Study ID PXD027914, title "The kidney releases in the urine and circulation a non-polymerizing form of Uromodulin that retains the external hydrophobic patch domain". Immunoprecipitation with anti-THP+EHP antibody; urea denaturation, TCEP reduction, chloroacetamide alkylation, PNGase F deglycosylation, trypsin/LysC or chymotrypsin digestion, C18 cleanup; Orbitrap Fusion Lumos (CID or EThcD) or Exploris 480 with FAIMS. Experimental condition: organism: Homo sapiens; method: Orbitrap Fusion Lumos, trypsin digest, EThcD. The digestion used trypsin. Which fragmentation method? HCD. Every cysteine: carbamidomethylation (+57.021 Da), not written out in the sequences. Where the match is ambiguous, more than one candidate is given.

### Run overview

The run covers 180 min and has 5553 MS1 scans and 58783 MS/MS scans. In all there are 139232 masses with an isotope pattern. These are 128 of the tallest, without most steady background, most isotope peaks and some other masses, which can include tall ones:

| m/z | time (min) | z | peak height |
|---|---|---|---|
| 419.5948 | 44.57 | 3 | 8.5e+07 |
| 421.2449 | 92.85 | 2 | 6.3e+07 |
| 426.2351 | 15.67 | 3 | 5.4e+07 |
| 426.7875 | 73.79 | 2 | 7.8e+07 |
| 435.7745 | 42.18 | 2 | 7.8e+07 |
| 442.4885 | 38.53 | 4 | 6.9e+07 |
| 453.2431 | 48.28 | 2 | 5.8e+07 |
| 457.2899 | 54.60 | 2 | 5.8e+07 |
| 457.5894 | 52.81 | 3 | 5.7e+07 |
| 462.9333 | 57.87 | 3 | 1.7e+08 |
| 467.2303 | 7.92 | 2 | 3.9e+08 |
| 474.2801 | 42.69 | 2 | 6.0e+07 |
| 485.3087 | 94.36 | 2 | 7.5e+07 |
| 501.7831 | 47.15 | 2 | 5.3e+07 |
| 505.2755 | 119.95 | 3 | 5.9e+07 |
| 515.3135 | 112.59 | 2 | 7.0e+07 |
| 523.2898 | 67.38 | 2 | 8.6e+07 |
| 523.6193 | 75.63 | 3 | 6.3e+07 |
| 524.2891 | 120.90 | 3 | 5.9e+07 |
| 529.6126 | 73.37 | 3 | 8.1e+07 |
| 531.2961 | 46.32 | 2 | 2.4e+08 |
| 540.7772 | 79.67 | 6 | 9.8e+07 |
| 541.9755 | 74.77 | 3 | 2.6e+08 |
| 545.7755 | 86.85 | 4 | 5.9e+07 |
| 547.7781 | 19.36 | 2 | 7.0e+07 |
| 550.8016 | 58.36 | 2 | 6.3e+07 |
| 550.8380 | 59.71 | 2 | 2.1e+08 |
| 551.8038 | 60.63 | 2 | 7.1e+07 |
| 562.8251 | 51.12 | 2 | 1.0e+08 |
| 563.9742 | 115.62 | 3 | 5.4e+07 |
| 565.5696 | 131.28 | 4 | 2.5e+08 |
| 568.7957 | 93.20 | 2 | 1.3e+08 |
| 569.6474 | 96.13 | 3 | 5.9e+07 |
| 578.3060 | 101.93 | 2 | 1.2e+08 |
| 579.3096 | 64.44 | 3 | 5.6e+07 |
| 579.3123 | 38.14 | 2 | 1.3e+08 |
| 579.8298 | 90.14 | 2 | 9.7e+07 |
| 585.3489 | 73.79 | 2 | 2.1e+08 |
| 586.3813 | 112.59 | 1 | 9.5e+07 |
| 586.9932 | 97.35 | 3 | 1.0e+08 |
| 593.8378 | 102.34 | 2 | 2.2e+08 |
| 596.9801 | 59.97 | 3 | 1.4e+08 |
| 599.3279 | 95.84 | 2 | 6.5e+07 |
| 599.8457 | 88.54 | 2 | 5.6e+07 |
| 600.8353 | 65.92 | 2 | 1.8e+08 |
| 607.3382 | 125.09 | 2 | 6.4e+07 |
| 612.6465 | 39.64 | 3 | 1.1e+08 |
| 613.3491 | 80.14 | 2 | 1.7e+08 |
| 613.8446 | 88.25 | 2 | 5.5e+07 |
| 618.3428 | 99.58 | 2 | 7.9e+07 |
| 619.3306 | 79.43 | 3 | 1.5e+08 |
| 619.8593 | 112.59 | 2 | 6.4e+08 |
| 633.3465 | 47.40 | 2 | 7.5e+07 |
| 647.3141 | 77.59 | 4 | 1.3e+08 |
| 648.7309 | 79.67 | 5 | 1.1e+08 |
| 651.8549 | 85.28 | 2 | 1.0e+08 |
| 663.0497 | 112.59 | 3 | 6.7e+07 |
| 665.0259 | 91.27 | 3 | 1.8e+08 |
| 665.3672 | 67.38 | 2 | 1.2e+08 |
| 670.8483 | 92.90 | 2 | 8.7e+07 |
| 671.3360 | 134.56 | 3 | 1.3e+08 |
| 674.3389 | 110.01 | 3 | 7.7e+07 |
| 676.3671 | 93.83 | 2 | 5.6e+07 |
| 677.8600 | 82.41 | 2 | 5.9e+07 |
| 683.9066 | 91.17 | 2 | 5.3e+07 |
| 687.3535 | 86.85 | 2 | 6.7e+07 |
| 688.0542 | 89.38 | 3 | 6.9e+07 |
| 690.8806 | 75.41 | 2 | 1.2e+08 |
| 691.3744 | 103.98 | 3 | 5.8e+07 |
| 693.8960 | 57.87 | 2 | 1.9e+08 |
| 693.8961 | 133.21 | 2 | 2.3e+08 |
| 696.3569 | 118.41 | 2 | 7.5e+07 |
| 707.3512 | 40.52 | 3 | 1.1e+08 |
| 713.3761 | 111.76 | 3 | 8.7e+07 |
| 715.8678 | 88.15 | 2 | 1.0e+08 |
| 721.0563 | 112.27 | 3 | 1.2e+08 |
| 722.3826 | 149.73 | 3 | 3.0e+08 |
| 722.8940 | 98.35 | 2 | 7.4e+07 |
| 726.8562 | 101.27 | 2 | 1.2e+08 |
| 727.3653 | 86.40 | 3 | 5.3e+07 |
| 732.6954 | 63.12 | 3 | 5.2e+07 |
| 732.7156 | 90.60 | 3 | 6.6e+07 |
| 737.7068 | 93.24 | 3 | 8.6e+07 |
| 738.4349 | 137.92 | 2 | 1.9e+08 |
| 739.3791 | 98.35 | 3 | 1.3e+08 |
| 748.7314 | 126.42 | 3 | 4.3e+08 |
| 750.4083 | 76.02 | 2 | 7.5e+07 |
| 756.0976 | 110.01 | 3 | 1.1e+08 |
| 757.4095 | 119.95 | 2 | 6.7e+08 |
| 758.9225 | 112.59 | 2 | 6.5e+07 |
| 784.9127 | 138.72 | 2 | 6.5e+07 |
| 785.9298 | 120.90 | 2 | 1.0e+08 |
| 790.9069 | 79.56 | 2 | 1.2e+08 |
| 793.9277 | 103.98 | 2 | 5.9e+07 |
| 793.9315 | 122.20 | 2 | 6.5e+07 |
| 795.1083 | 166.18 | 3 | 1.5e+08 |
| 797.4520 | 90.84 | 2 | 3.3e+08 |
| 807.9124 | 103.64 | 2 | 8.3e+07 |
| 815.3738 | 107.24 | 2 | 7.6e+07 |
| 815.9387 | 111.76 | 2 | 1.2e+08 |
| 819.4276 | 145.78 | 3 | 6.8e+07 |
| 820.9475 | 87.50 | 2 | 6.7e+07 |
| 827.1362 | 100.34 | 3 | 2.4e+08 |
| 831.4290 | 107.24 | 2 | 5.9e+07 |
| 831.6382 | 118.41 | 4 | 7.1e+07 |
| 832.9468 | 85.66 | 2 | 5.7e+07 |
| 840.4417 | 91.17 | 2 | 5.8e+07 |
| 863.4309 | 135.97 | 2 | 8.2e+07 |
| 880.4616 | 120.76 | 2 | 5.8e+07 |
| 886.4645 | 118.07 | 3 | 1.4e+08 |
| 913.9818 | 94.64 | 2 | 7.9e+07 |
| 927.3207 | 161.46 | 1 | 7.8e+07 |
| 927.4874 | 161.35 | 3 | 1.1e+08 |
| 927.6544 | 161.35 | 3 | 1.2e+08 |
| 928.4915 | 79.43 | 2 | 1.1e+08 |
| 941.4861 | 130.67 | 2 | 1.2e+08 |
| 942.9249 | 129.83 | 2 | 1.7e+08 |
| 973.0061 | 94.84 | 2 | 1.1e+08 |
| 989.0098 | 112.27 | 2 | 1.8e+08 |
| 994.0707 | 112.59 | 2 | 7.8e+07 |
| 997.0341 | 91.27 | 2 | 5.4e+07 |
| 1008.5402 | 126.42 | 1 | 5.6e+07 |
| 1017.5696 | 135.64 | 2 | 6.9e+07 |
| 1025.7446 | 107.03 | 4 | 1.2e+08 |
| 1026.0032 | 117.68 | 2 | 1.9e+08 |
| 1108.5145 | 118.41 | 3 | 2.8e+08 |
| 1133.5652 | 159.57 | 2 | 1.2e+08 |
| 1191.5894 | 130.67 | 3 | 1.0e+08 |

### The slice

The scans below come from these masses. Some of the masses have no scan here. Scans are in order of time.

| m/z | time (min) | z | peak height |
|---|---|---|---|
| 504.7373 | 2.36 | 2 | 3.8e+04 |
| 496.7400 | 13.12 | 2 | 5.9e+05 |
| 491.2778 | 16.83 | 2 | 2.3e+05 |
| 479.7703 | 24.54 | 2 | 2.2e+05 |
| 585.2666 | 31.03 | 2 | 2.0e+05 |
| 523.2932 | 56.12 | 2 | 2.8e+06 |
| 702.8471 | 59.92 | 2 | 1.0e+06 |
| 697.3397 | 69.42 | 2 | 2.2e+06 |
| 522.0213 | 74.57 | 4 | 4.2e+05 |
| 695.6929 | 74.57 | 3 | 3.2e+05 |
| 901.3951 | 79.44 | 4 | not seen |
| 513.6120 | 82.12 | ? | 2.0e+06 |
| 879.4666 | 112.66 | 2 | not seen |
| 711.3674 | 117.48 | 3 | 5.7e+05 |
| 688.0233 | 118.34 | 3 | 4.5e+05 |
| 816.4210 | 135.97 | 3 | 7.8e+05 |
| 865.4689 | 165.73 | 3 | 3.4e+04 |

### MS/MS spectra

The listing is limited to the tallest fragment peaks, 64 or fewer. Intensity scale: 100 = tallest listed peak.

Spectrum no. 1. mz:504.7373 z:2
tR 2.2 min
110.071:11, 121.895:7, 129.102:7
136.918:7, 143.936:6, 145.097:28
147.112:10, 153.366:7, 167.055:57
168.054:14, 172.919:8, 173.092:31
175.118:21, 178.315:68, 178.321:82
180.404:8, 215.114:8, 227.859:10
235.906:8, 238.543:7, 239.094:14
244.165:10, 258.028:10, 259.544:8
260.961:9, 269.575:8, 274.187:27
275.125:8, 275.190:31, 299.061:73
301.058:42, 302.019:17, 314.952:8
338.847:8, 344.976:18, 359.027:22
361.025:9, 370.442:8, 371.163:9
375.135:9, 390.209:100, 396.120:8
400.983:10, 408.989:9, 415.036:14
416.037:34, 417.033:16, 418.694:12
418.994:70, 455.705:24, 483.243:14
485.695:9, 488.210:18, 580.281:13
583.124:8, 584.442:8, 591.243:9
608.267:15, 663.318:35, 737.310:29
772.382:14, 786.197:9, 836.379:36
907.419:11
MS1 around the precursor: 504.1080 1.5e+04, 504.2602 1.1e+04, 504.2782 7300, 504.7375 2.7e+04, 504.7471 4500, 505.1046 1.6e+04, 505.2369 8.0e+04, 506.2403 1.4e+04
Fragment assignments:
y1 +K 147.11
y5 608.27
y6 +E 737.31
y7 +V 836.38
y7 2+ 418.69
y8 +A 907.42
b2 +TA 173.09
y1-H2O 129.10
y5-NH3 591.24
y7-CH4SO 772.38
a2 145.10
a3 244.17
Call: TAVEQEM[Oxidation]GK 0.99

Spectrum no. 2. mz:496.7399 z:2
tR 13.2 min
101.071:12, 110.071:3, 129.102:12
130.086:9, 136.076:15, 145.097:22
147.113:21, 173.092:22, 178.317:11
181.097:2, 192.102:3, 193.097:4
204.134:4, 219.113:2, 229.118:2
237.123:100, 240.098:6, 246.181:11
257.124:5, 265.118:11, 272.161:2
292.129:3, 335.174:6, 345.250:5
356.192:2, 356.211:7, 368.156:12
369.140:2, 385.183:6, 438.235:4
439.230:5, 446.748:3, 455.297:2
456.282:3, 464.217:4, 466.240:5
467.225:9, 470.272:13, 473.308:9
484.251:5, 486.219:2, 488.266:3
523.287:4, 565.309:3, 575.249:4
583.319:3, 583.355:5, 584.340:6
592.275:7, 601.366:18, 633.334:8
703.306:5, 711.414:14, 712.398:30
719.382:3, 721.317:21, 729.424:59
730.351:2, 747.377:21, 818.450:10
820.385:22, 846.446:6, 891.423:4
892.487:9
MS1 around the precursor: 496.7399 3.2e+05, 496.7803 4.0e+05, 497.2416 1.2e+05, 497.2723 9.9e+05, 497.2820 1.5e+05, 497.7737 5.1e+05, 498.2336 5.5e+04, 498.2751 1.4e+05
Against scan 1, this peptide measures about 15.99 Da lighter. The peaks in common include scan 1's b2 and y1. Moved by the same mass: scan 1's y5 to 592.28, y6 to 721.32, y7 to 820.39, y8 to 891.42.
Fragment assignments:
y1 +K 147.11
y2 +G 204.13
y3 +M 335.17
y4 +E 464.22
y5 +Q 592.28
y6 +E 721.32
y7 +V 820.39
y8 +A 891.42
b2 +TA 173.09
b3 +V 272.16
y1-H2O 129.10
y1-NH3 130.09
y5-NH3 575.25
y6-H2O 703.31
a2 145.10
internal VEQE 486.22
imm(Q) 101.07
Call: TAVEQEMGK 0.99
Likely co-fragmented peptide: TYQQQVVK, 2+, precursor 497.27. Ions: y2 246.18, b2 265.12, y3 345.25, y4 473.31, y5 601.37, y6 729.42, y7 892.49

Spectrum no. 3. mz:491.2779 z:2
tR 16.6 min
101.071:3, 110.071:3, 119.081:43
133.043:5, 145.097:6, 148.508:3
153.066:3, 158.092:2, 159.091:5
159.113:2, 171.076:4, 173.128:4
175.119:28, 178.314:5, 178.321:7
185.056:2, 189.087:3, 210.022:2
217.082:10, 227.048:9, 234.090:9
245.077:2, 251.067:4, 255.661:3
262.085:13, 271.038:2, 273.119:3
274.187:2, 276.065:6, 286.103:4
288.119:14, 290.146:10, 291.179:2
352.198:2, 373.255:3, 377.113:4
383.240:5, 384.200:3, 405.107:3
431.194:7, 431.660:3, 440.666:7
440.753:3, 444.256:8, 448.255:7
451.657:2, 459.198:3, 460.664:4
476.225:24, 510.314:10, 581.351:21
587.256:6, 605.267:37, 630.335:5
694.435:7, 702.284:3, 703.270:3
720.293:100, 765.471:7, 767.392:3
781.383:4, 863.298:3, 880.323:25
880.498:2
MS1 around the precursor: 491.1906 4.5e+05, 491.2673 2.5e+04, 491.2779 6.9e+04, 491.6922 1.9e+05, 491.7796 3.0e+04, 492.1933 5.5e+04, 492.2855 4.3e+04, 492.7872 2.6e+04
Fragment assignments:
y1 +R 175.12
y2 +V 274.19
y3 +V 373.26
y4 +H 510.31
y4 2+ 255.66
y5 +A 581.35
y5 2+ 291.18
y6 +I 694.44
y7 +A 765.47
y7 2+ 383.24
y8 +D 880.50
y8 2+ 440.75
b2 +TD 217.08
b3 +A 288.12
y1-NH3 158.09
a2 189.09
imm(H) 110.07
Call: TDAIAHVVR 0.99

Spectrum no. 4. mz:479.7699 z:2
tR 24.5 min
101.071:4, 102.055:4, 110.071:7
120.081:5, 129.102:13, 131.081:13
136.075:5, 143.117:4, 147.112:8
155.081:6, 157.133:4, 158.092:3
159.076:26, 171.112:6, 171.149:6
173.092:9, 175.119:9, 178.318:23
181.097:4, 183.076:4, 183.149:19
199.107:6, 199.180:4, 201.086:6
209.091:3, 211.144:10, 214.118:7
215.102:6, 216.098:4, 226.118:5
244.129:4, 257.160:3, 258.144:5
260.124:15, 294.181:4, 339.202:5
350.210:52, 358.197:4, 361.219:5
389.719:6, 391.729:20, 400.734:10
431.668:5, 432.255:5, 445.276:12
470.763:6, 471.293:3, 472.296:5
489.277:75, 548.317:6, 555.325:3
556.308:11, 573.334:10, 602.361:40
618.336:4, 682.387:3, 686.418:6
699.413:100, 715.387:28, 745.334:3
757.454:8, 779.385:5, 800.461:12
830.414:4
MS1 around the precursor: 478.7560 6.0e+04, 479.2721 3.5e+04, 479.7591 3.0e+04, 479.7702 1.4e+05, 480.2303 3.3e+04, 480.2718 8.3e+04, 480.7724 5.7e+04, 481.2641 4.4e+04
Fragment assignments:
y1 +R 175.12
y3 +SV 361.22
y4 +A 432.26
y5 +G 489.28
y6 +L 602.36
y7 +P 699.41
y7 2+ 350.21
y8 +T 800.46
y8 2+ 400.73
b2 +SA 159.08
b3 +T 260.12
y1-NH3 158.09
y2-NH3 257.16
y7-NH3 682.39
y8-H2O 2+ 391.73
a2 131.08
precursor-H2O 2+ 470.76
internal LG-CO 143.12
internal AT-H2O 155.08
internal LG 171.11
internal AT 173.09
internal TP-H2O 181.10
internal PL-CO 183.15
internal TP 199.11
internal PL 211.14
internal GAS 216.10
internal ASV 258.14
internal PLGA 339.20
Call: SATPLGASVR 0.98

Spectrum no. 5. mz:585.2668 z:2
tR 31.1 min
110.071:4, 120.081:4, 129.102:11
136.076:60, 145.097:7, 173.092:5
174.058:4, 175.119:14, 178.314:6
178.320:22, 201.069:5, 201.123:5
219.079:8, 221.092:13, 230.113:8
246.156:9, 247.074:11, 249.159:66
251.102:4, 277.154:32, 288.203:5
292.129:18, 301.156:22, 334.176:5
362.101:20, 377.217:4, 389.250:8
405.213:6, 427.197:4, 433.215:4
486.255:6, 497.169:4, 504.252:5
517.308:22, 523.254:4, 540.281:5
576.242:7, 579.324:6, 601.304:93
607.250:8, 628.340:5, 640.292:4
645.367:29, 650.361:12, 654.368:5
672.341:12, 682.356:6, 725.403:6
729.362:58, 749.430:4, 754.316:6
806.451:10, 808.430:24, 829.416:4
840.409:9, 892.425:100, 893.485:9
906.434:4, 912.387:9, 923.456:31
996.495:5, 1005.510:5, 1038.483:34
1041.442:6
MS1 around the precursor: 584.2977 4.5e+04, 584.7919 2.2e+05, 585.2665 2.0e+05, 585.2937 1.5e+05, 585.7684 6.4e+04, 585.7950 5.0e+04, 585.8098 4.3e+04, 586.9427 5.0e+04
Fragment assignments:
y1 +R 175.12
y2 +I 288.20
y3 +T 389.25
y4 +Q 517.31
y5 +Q 645.37
y6 +Y 808.43
y7 +D 923.46
y8 +D 1038.48
b2 +MD 247.07
b3 +D 362.10
y5-NH3 628.34
y7-NH3 906.43
a2 219.08
imm(Y) 136.08
Call: MDDYQQTIR 0.99
Likely co-fragmented peptide: GAM[Oxidation]SGVAYIQR, 2+, precursor 584.79. Ions: y4 579.32, y5 650.36, y6 749.43, y7 806.45, y8 893.49

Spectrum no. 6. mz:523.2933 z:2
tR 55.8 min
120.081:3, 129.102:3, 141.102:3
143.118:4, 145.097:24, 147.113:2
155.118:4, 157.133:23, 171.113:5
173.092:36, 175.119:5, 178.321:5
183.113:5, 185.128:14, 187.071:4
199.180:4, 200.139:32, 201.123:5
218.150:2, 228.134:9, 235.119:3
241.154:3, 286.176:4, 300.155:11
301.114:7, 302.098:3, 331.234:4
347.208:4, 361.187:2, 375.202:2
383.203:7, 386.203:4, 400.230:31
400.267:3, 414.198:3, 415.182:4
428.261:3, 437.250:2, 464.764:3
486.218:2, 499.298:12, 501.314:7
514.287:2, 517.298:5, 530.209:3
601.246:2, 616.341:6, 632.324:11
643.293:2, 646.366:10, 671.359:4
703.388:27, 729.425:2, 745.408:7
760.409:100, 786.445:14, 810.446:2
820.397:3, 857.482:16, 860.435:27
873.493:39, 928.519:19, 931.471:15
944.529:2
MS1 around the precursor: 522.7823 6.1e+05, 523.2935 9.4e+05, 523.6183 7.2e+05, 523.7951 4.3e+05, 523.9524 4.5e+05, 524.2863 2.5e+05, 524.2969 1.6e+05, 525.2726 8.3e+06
Fragment assignments:
y1 +R 175.12
y3 +PQ 400.23
y4 +V 499.30
y6 +GF 703.39
y7 +G 760.41
y8 +L 873.49
y8 2+ 437.25
y9 +A 944.53
b2 +TA 173.09
b3 +L 286.18
y3-NH3 383.20
a2 145.10
precursor-H2O 2+ 514.29
internal LG-CO 143.12
internal LG 171.11
internal LGG 228.13
internal GGFV 361.19
internal LGGF 375.20
imm(F) 120.08
Call: TALGGFVPQR 0.99
Likely co-fragmented peptide: LADIDADLAK, 2+, precursor 522.78. Ions: y1 147.11, b2 185.13, y2 218.15, b3 300.16, y3 331.23, y5 517.30, y6 632.32, y7 745.41, y8 860.44, y9 931.47

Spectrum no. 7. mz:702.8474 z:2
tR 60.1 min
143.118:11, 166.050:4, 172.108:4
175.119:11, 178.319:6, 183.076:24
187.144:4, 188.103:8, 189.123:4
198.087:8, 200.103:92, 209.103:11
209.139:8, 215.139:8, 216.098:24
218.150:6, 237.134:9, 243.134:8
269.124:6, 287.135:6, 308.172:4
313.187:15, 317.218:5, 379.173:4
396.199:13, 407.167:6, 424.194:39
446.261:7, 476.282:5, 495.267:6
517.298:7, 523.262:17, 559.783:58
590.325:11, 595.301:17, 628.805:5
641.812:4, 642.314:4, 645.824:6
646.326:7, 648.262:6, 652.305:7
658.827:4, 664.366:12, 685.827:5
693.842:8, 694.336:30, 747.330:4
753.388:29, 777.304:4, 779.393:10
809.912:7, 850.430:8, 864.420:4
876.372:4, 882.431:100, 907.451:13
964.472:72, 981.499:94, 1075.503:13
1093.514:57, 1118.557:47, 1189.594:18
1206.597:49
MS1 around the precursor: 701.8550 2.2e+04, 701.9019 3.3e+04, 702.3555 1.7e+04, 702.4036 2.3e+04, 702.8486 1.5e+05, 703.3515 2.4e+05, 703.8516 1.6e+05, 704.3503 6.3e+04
Fragment assignments:
y1 +R 175.12
y4 +STI 476.28
y5 +N 590.33
y6 +Y 753.39
y7 +E 882.43
y8 +V 981.50
y9 +H 1118.56
y9 2+ 559.78
y10 +A 1189.59
y10 2+ 595.30
y11 2+ +T 645.82
b2 +NT 216.10
b3 +A 287.14
b4 +H 424.19
b5 +V 523.26
b6 +E 652.31
y7-H2O 864.42
y8-NH3 964.47
b2-H2O 198.09
b3-H2O 269.12
b4-NH3 407.17
a2 188.10
a4 396.20
a5 495.27
precursor-H2O 2+ 693.84
precursor-NH3 2+ 694.34
internal TI-CO 187.14
internal AH 209.10
internal HV-CO 209.14
internal TI 215.14
internal HV 237.13
internal AHV 308.17
y11 2+ isotope 646.33
Call: NTAHVEYNSTIR 0.99

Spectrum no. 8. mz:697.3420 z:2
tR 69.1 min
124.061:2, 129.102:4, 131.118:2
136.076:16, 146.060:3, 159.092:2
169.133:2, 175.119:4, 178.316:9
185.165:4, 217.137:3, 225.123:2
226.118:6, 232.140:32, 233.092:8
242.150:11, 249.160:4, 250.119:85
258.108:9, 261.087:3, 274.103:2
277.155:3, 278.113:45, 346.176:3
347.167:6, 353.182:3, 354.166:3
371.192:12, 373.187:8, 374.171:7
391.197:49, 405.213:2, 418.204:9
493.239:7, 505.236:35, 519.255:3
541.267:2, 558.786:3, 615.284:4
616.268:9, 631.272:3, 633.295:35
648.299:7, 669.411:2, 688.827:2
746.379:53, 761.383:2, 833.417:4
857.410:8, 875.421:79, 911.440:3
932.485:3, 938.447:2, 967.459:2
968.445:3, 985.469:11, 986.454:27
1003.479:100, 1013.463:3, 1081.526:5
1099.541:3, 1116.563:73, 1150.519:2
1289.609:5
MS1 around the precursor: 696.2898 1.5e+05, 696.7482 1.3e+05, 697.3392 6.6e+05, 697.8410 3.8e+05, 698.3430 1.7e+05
Fragment assignments:
y1 +R 175.12
y2 +G 232.14
y3 +D 347.17
y4 +A 418.20
y5 +S 505.24
y6 +Q 633.30
y7 +L 746.38
y8 +E 875.42
y9 +Q 1003.48
y10 +L 1116.56
y10 2+ 558.79
b2 +NY 278.11
b3 +L 391.20
b4 +Q 519.26
b5 +E 648.30
b6 +L 761.38
y6-H2O 615.28
y6-NH3 616.27
y8-H2O 857.41
y9-H2O 985.47
y9-NH3 986.45
y9-H2O 2+ 493.24
y10-NH3 1099.54
b2-NH3 261.09
b3-H2O 373.19
b3-NH3 374.17
b5-NH3 631.27
a2 250.12
precursor-NH3 2+ 688.83
internal LQ 242.15
internal YL-CO 249.16
internal QE 258.11
internal SAD 274.10
internal YL 277.16
internal LQE-H2O 353.18
internal LQE 371.19
internal YLQ 405.21
imm(Y) 136.08
Call: NYLQELQSADGR 0.99

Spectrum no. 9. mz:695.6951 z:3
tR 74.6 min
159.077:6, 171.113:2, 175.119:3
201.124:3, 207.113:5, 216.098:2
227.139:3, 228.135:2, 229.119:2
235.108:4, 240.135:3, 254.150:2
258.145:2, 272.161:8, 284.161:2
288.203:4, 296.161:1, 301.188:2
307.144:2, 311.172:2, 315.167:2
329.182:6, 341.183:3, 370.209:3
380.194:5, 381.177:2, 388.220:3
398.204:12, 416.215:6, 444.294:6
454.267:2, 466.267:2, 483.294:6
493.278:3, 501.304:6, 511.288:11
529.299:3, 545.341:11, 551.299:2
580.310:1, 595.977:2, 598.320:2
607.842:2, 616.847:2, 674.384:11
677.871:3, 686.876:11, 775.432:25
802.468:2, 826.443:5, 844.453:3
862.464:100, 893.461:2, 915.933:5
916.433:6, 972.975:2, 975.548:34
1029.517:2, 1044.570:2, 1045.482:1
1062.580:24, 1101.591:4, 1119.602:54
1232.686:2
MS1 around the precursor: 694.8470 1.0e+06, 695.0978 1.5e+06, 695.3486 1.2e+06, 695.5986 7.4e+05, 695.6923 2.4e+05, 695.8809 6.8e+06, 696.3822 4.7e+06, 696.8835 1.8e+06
Fragment assignments:
y1 +R 175.12
y3 2+ +HT 207.11
y7 826.44
y16 2+ 893.46
b2 +DL 229.12
b9 916.43
b10 +I 1029.52
a2 201.12
a3 272.16
Call: DLAPGEAVYITEDGKLHTR 0.90

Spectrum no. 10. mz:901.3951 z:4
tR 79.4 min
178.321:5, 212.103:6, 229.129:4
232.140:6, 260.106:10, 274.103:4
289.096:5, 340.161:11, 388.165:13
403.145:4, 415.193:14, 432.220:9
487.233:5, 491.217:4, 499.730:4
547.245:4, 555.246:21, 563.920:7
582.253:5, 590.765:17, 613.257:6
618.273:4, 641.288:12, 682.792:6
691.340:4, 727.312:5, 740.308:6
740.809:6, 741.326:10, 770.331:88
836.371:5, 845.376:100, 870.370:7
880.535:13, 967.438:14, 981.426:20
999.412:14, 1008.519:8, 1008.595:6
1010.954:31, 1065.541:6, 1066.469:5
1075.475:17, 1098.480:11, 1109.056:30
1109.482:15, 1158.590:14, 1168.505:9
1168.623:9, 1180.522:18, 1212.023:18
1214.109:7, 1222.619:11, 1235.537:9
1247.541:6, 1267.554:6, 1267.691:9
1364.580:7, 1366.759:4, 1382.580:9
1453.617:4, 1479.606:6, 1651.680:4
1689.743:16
Fragment assignments:
y2 +GR 232.14
y4 +AE 432.22
y5 +D 547.25
y7 +GH 741.33
y8 +E 870.37
y9 +E 999.41
y10 +V 1098.48
y11 +H 1235.54
y11 2+ 618.27
y12 +E 1364.58
y12 2+ 682.79
y13 +D 1479.61
y13 2+ 740.31
y15 +PI 1689.74
y15 2+ 845.38
y15 3+ 563.92
y17 2+ +ML 967.44
y18 2+ +S 1010.95
y19 2+ +E 1075.48
y21 2+ +DA 1168.51
y22 2+ +S 1212.02
y23 2+ +A 1247.54
b3 +[Acetyl]-SER 415.19
b5 +PE 641.29
b6 +E 770.33
b8 +PN 981.43
b8 2+ 491.22
b9 +Q 1109.48
b9 2+ 555.25
b10 +A 1180.52
b10 2+ 590.77
b11 +S 1267.55
b12 +D 1382.58
b13 +A 1453.62
b13 2+ 727.31
y15-H2O 2+ 836.37
y19-H2O 2+ 1066.47
b10-NH3 2+ 582.25
b15-H2O 1651.68
internal PN 212.10
internal ASD 274.10
internal PNQ 340.16
internal SDAE 403.15
internal PNQASD 613.26
internal PIDEHV 691.34
y13 2+ isotope 740.81
Call: [Acetyl]-SERPEEPNQASDAESMLPIDEHVEEGHDAEGR 0.99
Likely co-fragmented peptide: VCQVSNGSETFQVVCGAPNVRPGLK, 3+, precursor 901.78. Ions: b2 260.11, b3 388.17, b4 487.23, y8 880.54, y10 1008.60, y11 1168.62, y12 1267.69, y13 1366.76

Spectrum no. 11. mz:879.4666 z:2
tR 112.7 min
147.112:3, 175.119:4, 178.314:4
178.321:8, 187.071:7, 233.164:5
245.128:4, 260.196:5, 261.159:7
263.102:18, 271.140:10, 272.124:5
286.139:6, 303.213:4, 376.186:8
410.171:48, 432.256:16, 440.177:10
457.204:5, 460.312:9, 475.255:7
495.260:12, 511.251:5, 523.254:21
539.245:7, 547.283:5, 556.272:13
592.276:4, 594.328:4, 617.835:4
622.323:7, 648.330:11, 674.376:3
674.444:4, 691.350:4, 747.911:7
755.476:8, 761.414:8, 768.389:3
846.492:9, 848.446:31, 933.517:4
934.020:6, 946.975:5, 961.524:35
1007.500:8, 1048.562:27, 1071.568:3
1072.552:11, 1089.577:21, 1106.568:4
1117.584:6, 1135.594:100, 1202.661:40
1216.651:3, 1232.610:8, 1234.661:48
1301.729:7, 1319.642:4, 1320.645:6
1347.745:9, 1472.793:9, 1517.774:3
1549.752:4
Fragment assignments:
y1 +K 147.11
y2 +I 260.20
y4 +TV 460.31
y6 +TI 674.44
y8 +GD 846.49
y9 +D 961.52
y10 +Q 1089.58
y11 +L 1202.66
y12 +V 1301.73
y14 +GN 1472.79
b2 +DA 187.07
b3 +V 286.14
b5 +GN 457.20
b6 +V 556.27
y10-H2O 1071.57
y10-NH3 1072.55
b5-NH3 440.18
b6-NH3 539.25
internal VGN 271.14
Call: DAVGNVLQDGDTITVIK 0.99
Likely co-fragmented peptide: FDFLVSSLSITDERK, 2+, precursor 878.96. Ions: b2 263.10, y2 303.21, b3 410.17, y3 432.26, b4 523.25, y4 547.28, b5 622.32, y5 648.33, y6 761.41, y7 848.45, y9 1048.56, y10 1135.59, y11 1234.66, y12 1347.75

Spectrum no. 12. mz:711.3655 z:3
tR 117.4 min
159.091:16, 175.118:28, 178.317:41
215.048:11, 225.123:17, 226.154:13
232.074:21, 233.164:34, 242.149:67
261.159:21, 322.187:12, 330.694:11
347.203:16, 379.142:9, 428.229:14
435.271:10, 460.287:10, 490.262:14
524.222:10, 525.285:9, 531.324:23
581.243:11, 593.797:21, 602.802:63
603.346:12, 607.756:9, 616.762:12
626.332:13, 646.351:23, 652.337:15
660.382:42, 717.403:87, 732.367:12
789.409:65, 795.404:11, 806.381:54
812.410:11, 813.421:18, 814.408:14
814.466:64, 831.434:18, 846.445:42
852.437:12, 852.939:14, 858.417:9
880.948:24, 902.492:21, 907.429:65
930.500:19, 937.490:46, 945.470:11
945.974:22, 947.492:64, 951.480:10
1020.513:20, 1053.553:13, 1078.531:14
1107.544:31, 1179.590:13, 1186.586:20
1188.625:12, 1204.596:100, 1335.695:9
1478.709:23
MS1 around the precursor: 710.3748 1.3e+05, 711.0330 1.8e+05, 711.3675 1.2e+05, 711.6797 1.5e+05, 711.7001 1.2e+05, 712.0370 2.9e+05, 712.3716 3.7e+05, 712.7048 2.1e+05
Fragment assignments:
y1 +R 175.12
y2 +F 322.19
y3 +L 435.27
y5 +PQ 660.38
y5 2+ 330.69
y6 +G 717.40
y7 +E 846.45
y8 +T 947.49
y9 +M 1078.53
y10 +T 1179.59
y13 +PMA 1478.71
y15 2+ +PK 852.44
y16 2+ +W 945.47
b2 +IQ 242.15
b3 +W 428.23
b4 +P 525.29
b9 1053.55
b2-NH3 225.12
internal PKPMAT 626.33
imm(W) 159.09
y15 2+ isotope 852.94
y16 2+ isotope 945.97
Call: IQWPKPMATMTEGPQLFR selected as M+1 0.90

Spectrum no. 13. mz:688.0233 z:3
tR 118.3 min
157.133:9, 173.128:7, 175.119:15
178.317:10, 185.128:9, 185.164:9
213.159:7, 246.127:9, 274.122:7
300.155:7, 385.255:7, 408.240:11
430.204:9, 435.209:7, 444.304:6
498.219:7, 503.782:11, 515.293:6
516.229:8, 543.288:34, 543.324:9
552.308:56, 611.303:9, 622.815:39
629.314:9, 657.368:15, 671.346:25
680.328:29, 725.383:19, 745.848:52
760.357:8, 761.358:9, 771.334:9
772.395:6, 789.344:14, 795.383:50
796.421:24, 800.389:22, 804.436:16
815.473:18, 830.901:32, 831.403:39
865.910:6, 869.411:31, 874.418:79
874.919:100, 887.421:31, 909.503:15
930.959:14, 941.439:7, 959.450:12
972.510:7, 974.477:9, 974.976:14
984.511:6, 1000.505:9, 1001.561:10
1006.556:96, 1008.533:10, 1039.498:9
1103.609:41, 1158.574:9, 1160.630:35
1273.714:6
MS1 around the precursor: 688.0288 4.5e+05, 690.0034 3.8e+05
Fragment assignments:
y6 725.38
y7 +A 796.42
y8 +L 909.50
y9 +P 1006.56
y9 2+ 503.78
y10 +P 1103.61
y10 2+ 552.31
y11 +G 1160.63
y12 +I 1273.71
b2 +LA 185.13
b3 +D 300.16
b5 +ES 516.23
b6 +I 629.31
b7 +C 789.34
b9 +IG 959.45
y17-NH3 2+ 930.96
b5-H2O 498.22
b6-H2O 611.30
b7-H2O 771.33
b9-H2O 941.44
a2 157.13
Call: LADESICIGPPLATNSYLK 0.99
Likely co-fragmented peptide: SRDALQESLSAVMDNEADELELRR, 4+, precursor 687.59. Ions: y1 175.12, b4 430.20, y3 444.30, b5 543.29, b6 671.35, b7 800.39, y6 815.47, b8 887.42, b9 1000.51, b11 1158.57

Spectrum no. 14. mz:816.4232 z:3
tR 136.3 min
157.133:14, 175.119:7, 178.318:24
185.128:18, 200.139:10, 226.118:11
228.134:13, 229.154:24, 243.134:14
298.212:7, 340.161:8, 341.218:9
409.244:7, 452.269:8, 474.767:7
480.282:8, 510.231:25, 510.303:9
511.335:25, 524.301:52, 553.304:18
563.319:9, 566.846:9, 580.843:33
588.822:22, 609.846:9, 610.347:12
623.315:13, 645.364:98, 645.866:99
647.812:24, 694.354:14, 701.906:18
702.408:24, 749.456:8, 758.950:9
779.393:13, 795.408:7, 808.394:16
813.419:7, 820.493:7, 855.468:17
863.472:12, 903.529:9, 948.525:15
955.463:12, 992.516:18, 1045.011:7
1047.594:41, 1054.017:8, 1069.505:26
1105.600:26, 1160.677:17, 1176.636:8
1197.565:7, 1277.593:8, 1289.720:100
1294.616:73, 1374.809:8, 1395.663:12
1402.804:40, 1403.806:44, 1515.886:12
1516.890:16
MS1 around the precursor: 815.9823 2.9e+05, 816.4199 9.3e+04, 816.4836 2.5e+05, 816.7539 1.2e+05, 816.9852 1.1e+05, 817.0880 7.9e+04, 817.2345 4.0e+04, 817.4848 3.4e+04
Fragment assignments:
y1 +R 175.12
y4 +GYD 510.23
y5 +I 623.32
y6 +A 694.35
y7 +N 808.39
y8 +F 955.46
y9 +N 1069.51
y10 +Q 1197.57
y11 +P 1294.62
y11 2+ 647.81
y12 +T 1395.66
y19 2+ 1054.02
b2 +QV 228.13
b3 +L 341.22
b7 749.46
b8 +A 820.49
y11-NH3 1277.59
y19-H2O 2+ 1045.01
b9-H2O 903.53
a2 200.14
internal PQN 340.16
internal LPPT 409.24
internal PPTLA 480.28
Call: QVLPPTLATMTPQNFNAIGYDR 0.90

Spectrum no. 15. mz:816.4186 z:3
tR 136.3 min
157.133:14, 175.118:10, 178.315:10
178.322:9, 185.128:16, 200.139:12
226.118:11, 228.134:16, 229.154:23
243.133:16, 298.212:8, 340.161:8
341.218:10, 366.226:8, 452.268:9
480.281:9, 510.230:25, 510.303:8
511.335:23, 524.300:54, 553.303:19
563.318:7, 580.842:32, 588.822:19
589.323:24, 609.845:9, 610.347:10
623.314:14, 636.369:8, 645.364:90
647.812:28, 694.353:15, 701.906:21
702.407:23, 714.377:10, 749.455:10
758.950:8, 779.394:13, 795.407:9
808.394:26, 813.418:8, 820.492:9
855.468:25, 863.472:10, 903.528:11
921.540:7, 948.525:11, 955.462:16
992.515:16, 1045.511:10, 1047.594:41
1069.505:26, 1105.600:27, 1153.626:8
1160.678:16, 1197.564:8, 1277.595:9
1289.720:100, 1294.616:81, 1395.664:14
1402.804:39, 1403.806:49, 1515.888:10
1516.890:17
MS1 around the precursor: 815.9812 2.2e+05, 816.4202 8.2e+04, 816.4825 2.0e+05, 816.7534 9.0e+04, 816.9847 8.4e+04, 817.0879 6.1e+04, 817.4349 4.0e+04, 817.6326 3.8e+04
The same precursor as scan 14 and at about the same time. The peaks in common include that scan's y6, y7, y8, y9, y10, y11, y11 2+ and y12.
Fragment assignments:
y1 +R 175.12
y4 +GYD 510.23
y5 +I 623.31
y6 +A 694.35
y7 +N 808.39
y8 +F 955.46
y9 +N 1069.51
y10 +Q 1197.56
y11 +P 1294.62
y11 2+ 647.81
y12 +T 1395.66
b2 +QV 228.13
b3 +L 341.22
b6 +PPT 636.37
b7 +L 749.46
b8 +A 820.49
b9 +T 921.54
b11 +MT 1153.63
y11-NH3 1277.60
y19-NH3 2+ 1045.51
b9-H2O 903.53
a2 200.14
internal PQN 340.16
internal PPTLA 480.28
Call: QVLPPTLATMTPQNFNAIGYDR 0.99

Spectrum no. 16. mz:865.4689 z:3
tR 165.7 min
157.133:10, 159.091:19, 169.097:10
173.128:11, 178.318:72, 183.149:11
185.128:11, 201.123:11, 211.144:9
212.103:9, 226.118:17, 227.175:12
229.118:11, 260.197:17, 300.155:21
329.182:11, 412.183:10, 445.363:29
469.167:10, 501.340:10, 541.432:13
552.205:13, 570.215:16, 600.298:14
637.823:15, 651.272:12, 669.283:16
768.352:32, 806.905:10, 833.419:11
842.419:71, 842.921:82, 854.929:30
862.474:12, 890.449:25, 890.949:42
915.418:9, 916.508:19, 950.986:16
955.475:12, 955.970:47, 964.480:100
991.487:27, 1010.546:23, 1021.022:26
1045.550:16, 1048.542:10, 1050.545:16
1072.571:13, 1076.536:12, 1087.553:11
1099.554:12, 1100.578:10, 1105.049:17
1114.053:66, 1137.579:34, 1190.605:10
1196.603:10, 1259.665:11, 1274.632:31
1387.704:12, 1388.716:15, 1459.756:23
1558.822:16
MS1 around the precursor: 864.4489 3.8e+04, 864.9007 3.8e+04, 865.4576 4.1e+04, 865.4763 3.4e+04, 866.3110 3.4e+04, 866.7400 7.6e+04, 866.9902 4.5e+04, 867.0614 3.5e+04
Fragment assignments: none
Call: none found

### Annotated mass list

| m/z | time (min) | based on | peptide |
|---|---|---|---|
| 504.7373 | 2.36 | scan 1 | TAVEQEM[Oxidation]GK |
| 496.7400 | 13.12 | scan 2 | TAVEQEMGK |
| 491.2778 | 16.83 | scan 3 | TDAIAHVVR |
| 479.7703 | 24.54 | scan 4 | SATPLGASVR |
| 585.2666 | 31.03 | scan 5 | MDDYQQTIR |
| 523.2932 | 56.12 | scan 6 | TALGGFVPQR |
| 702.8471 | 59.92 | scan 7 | NTAHVEYNSTIR |
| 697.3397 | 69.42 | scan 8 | NYLQELQSADGR |
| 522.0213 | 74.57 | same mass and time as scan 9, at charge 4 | DLAPGEAVYITEDGKLHTR |
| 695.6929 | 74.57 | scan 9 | DLAPGEAVYITEDGKLHTR |
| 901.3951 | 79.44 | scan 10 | [Acetyl]-SERPEEPNQASDAESMLPIDEHVEEGHDAEGR |
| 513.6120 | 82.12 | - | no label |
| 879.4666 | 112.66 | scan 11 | DAVGNVLQDGDTITVIK |
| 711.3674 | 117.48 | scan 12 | IQWPKPMATMTEGPQLFR selected as M+1 |
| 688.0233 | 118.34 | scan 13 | LADESICIGPPLATNSYLK |
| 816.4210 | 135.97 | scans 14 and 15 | QVLPPTLATMTPQNFNAIGYDR |
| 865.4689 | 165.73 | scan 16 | no label |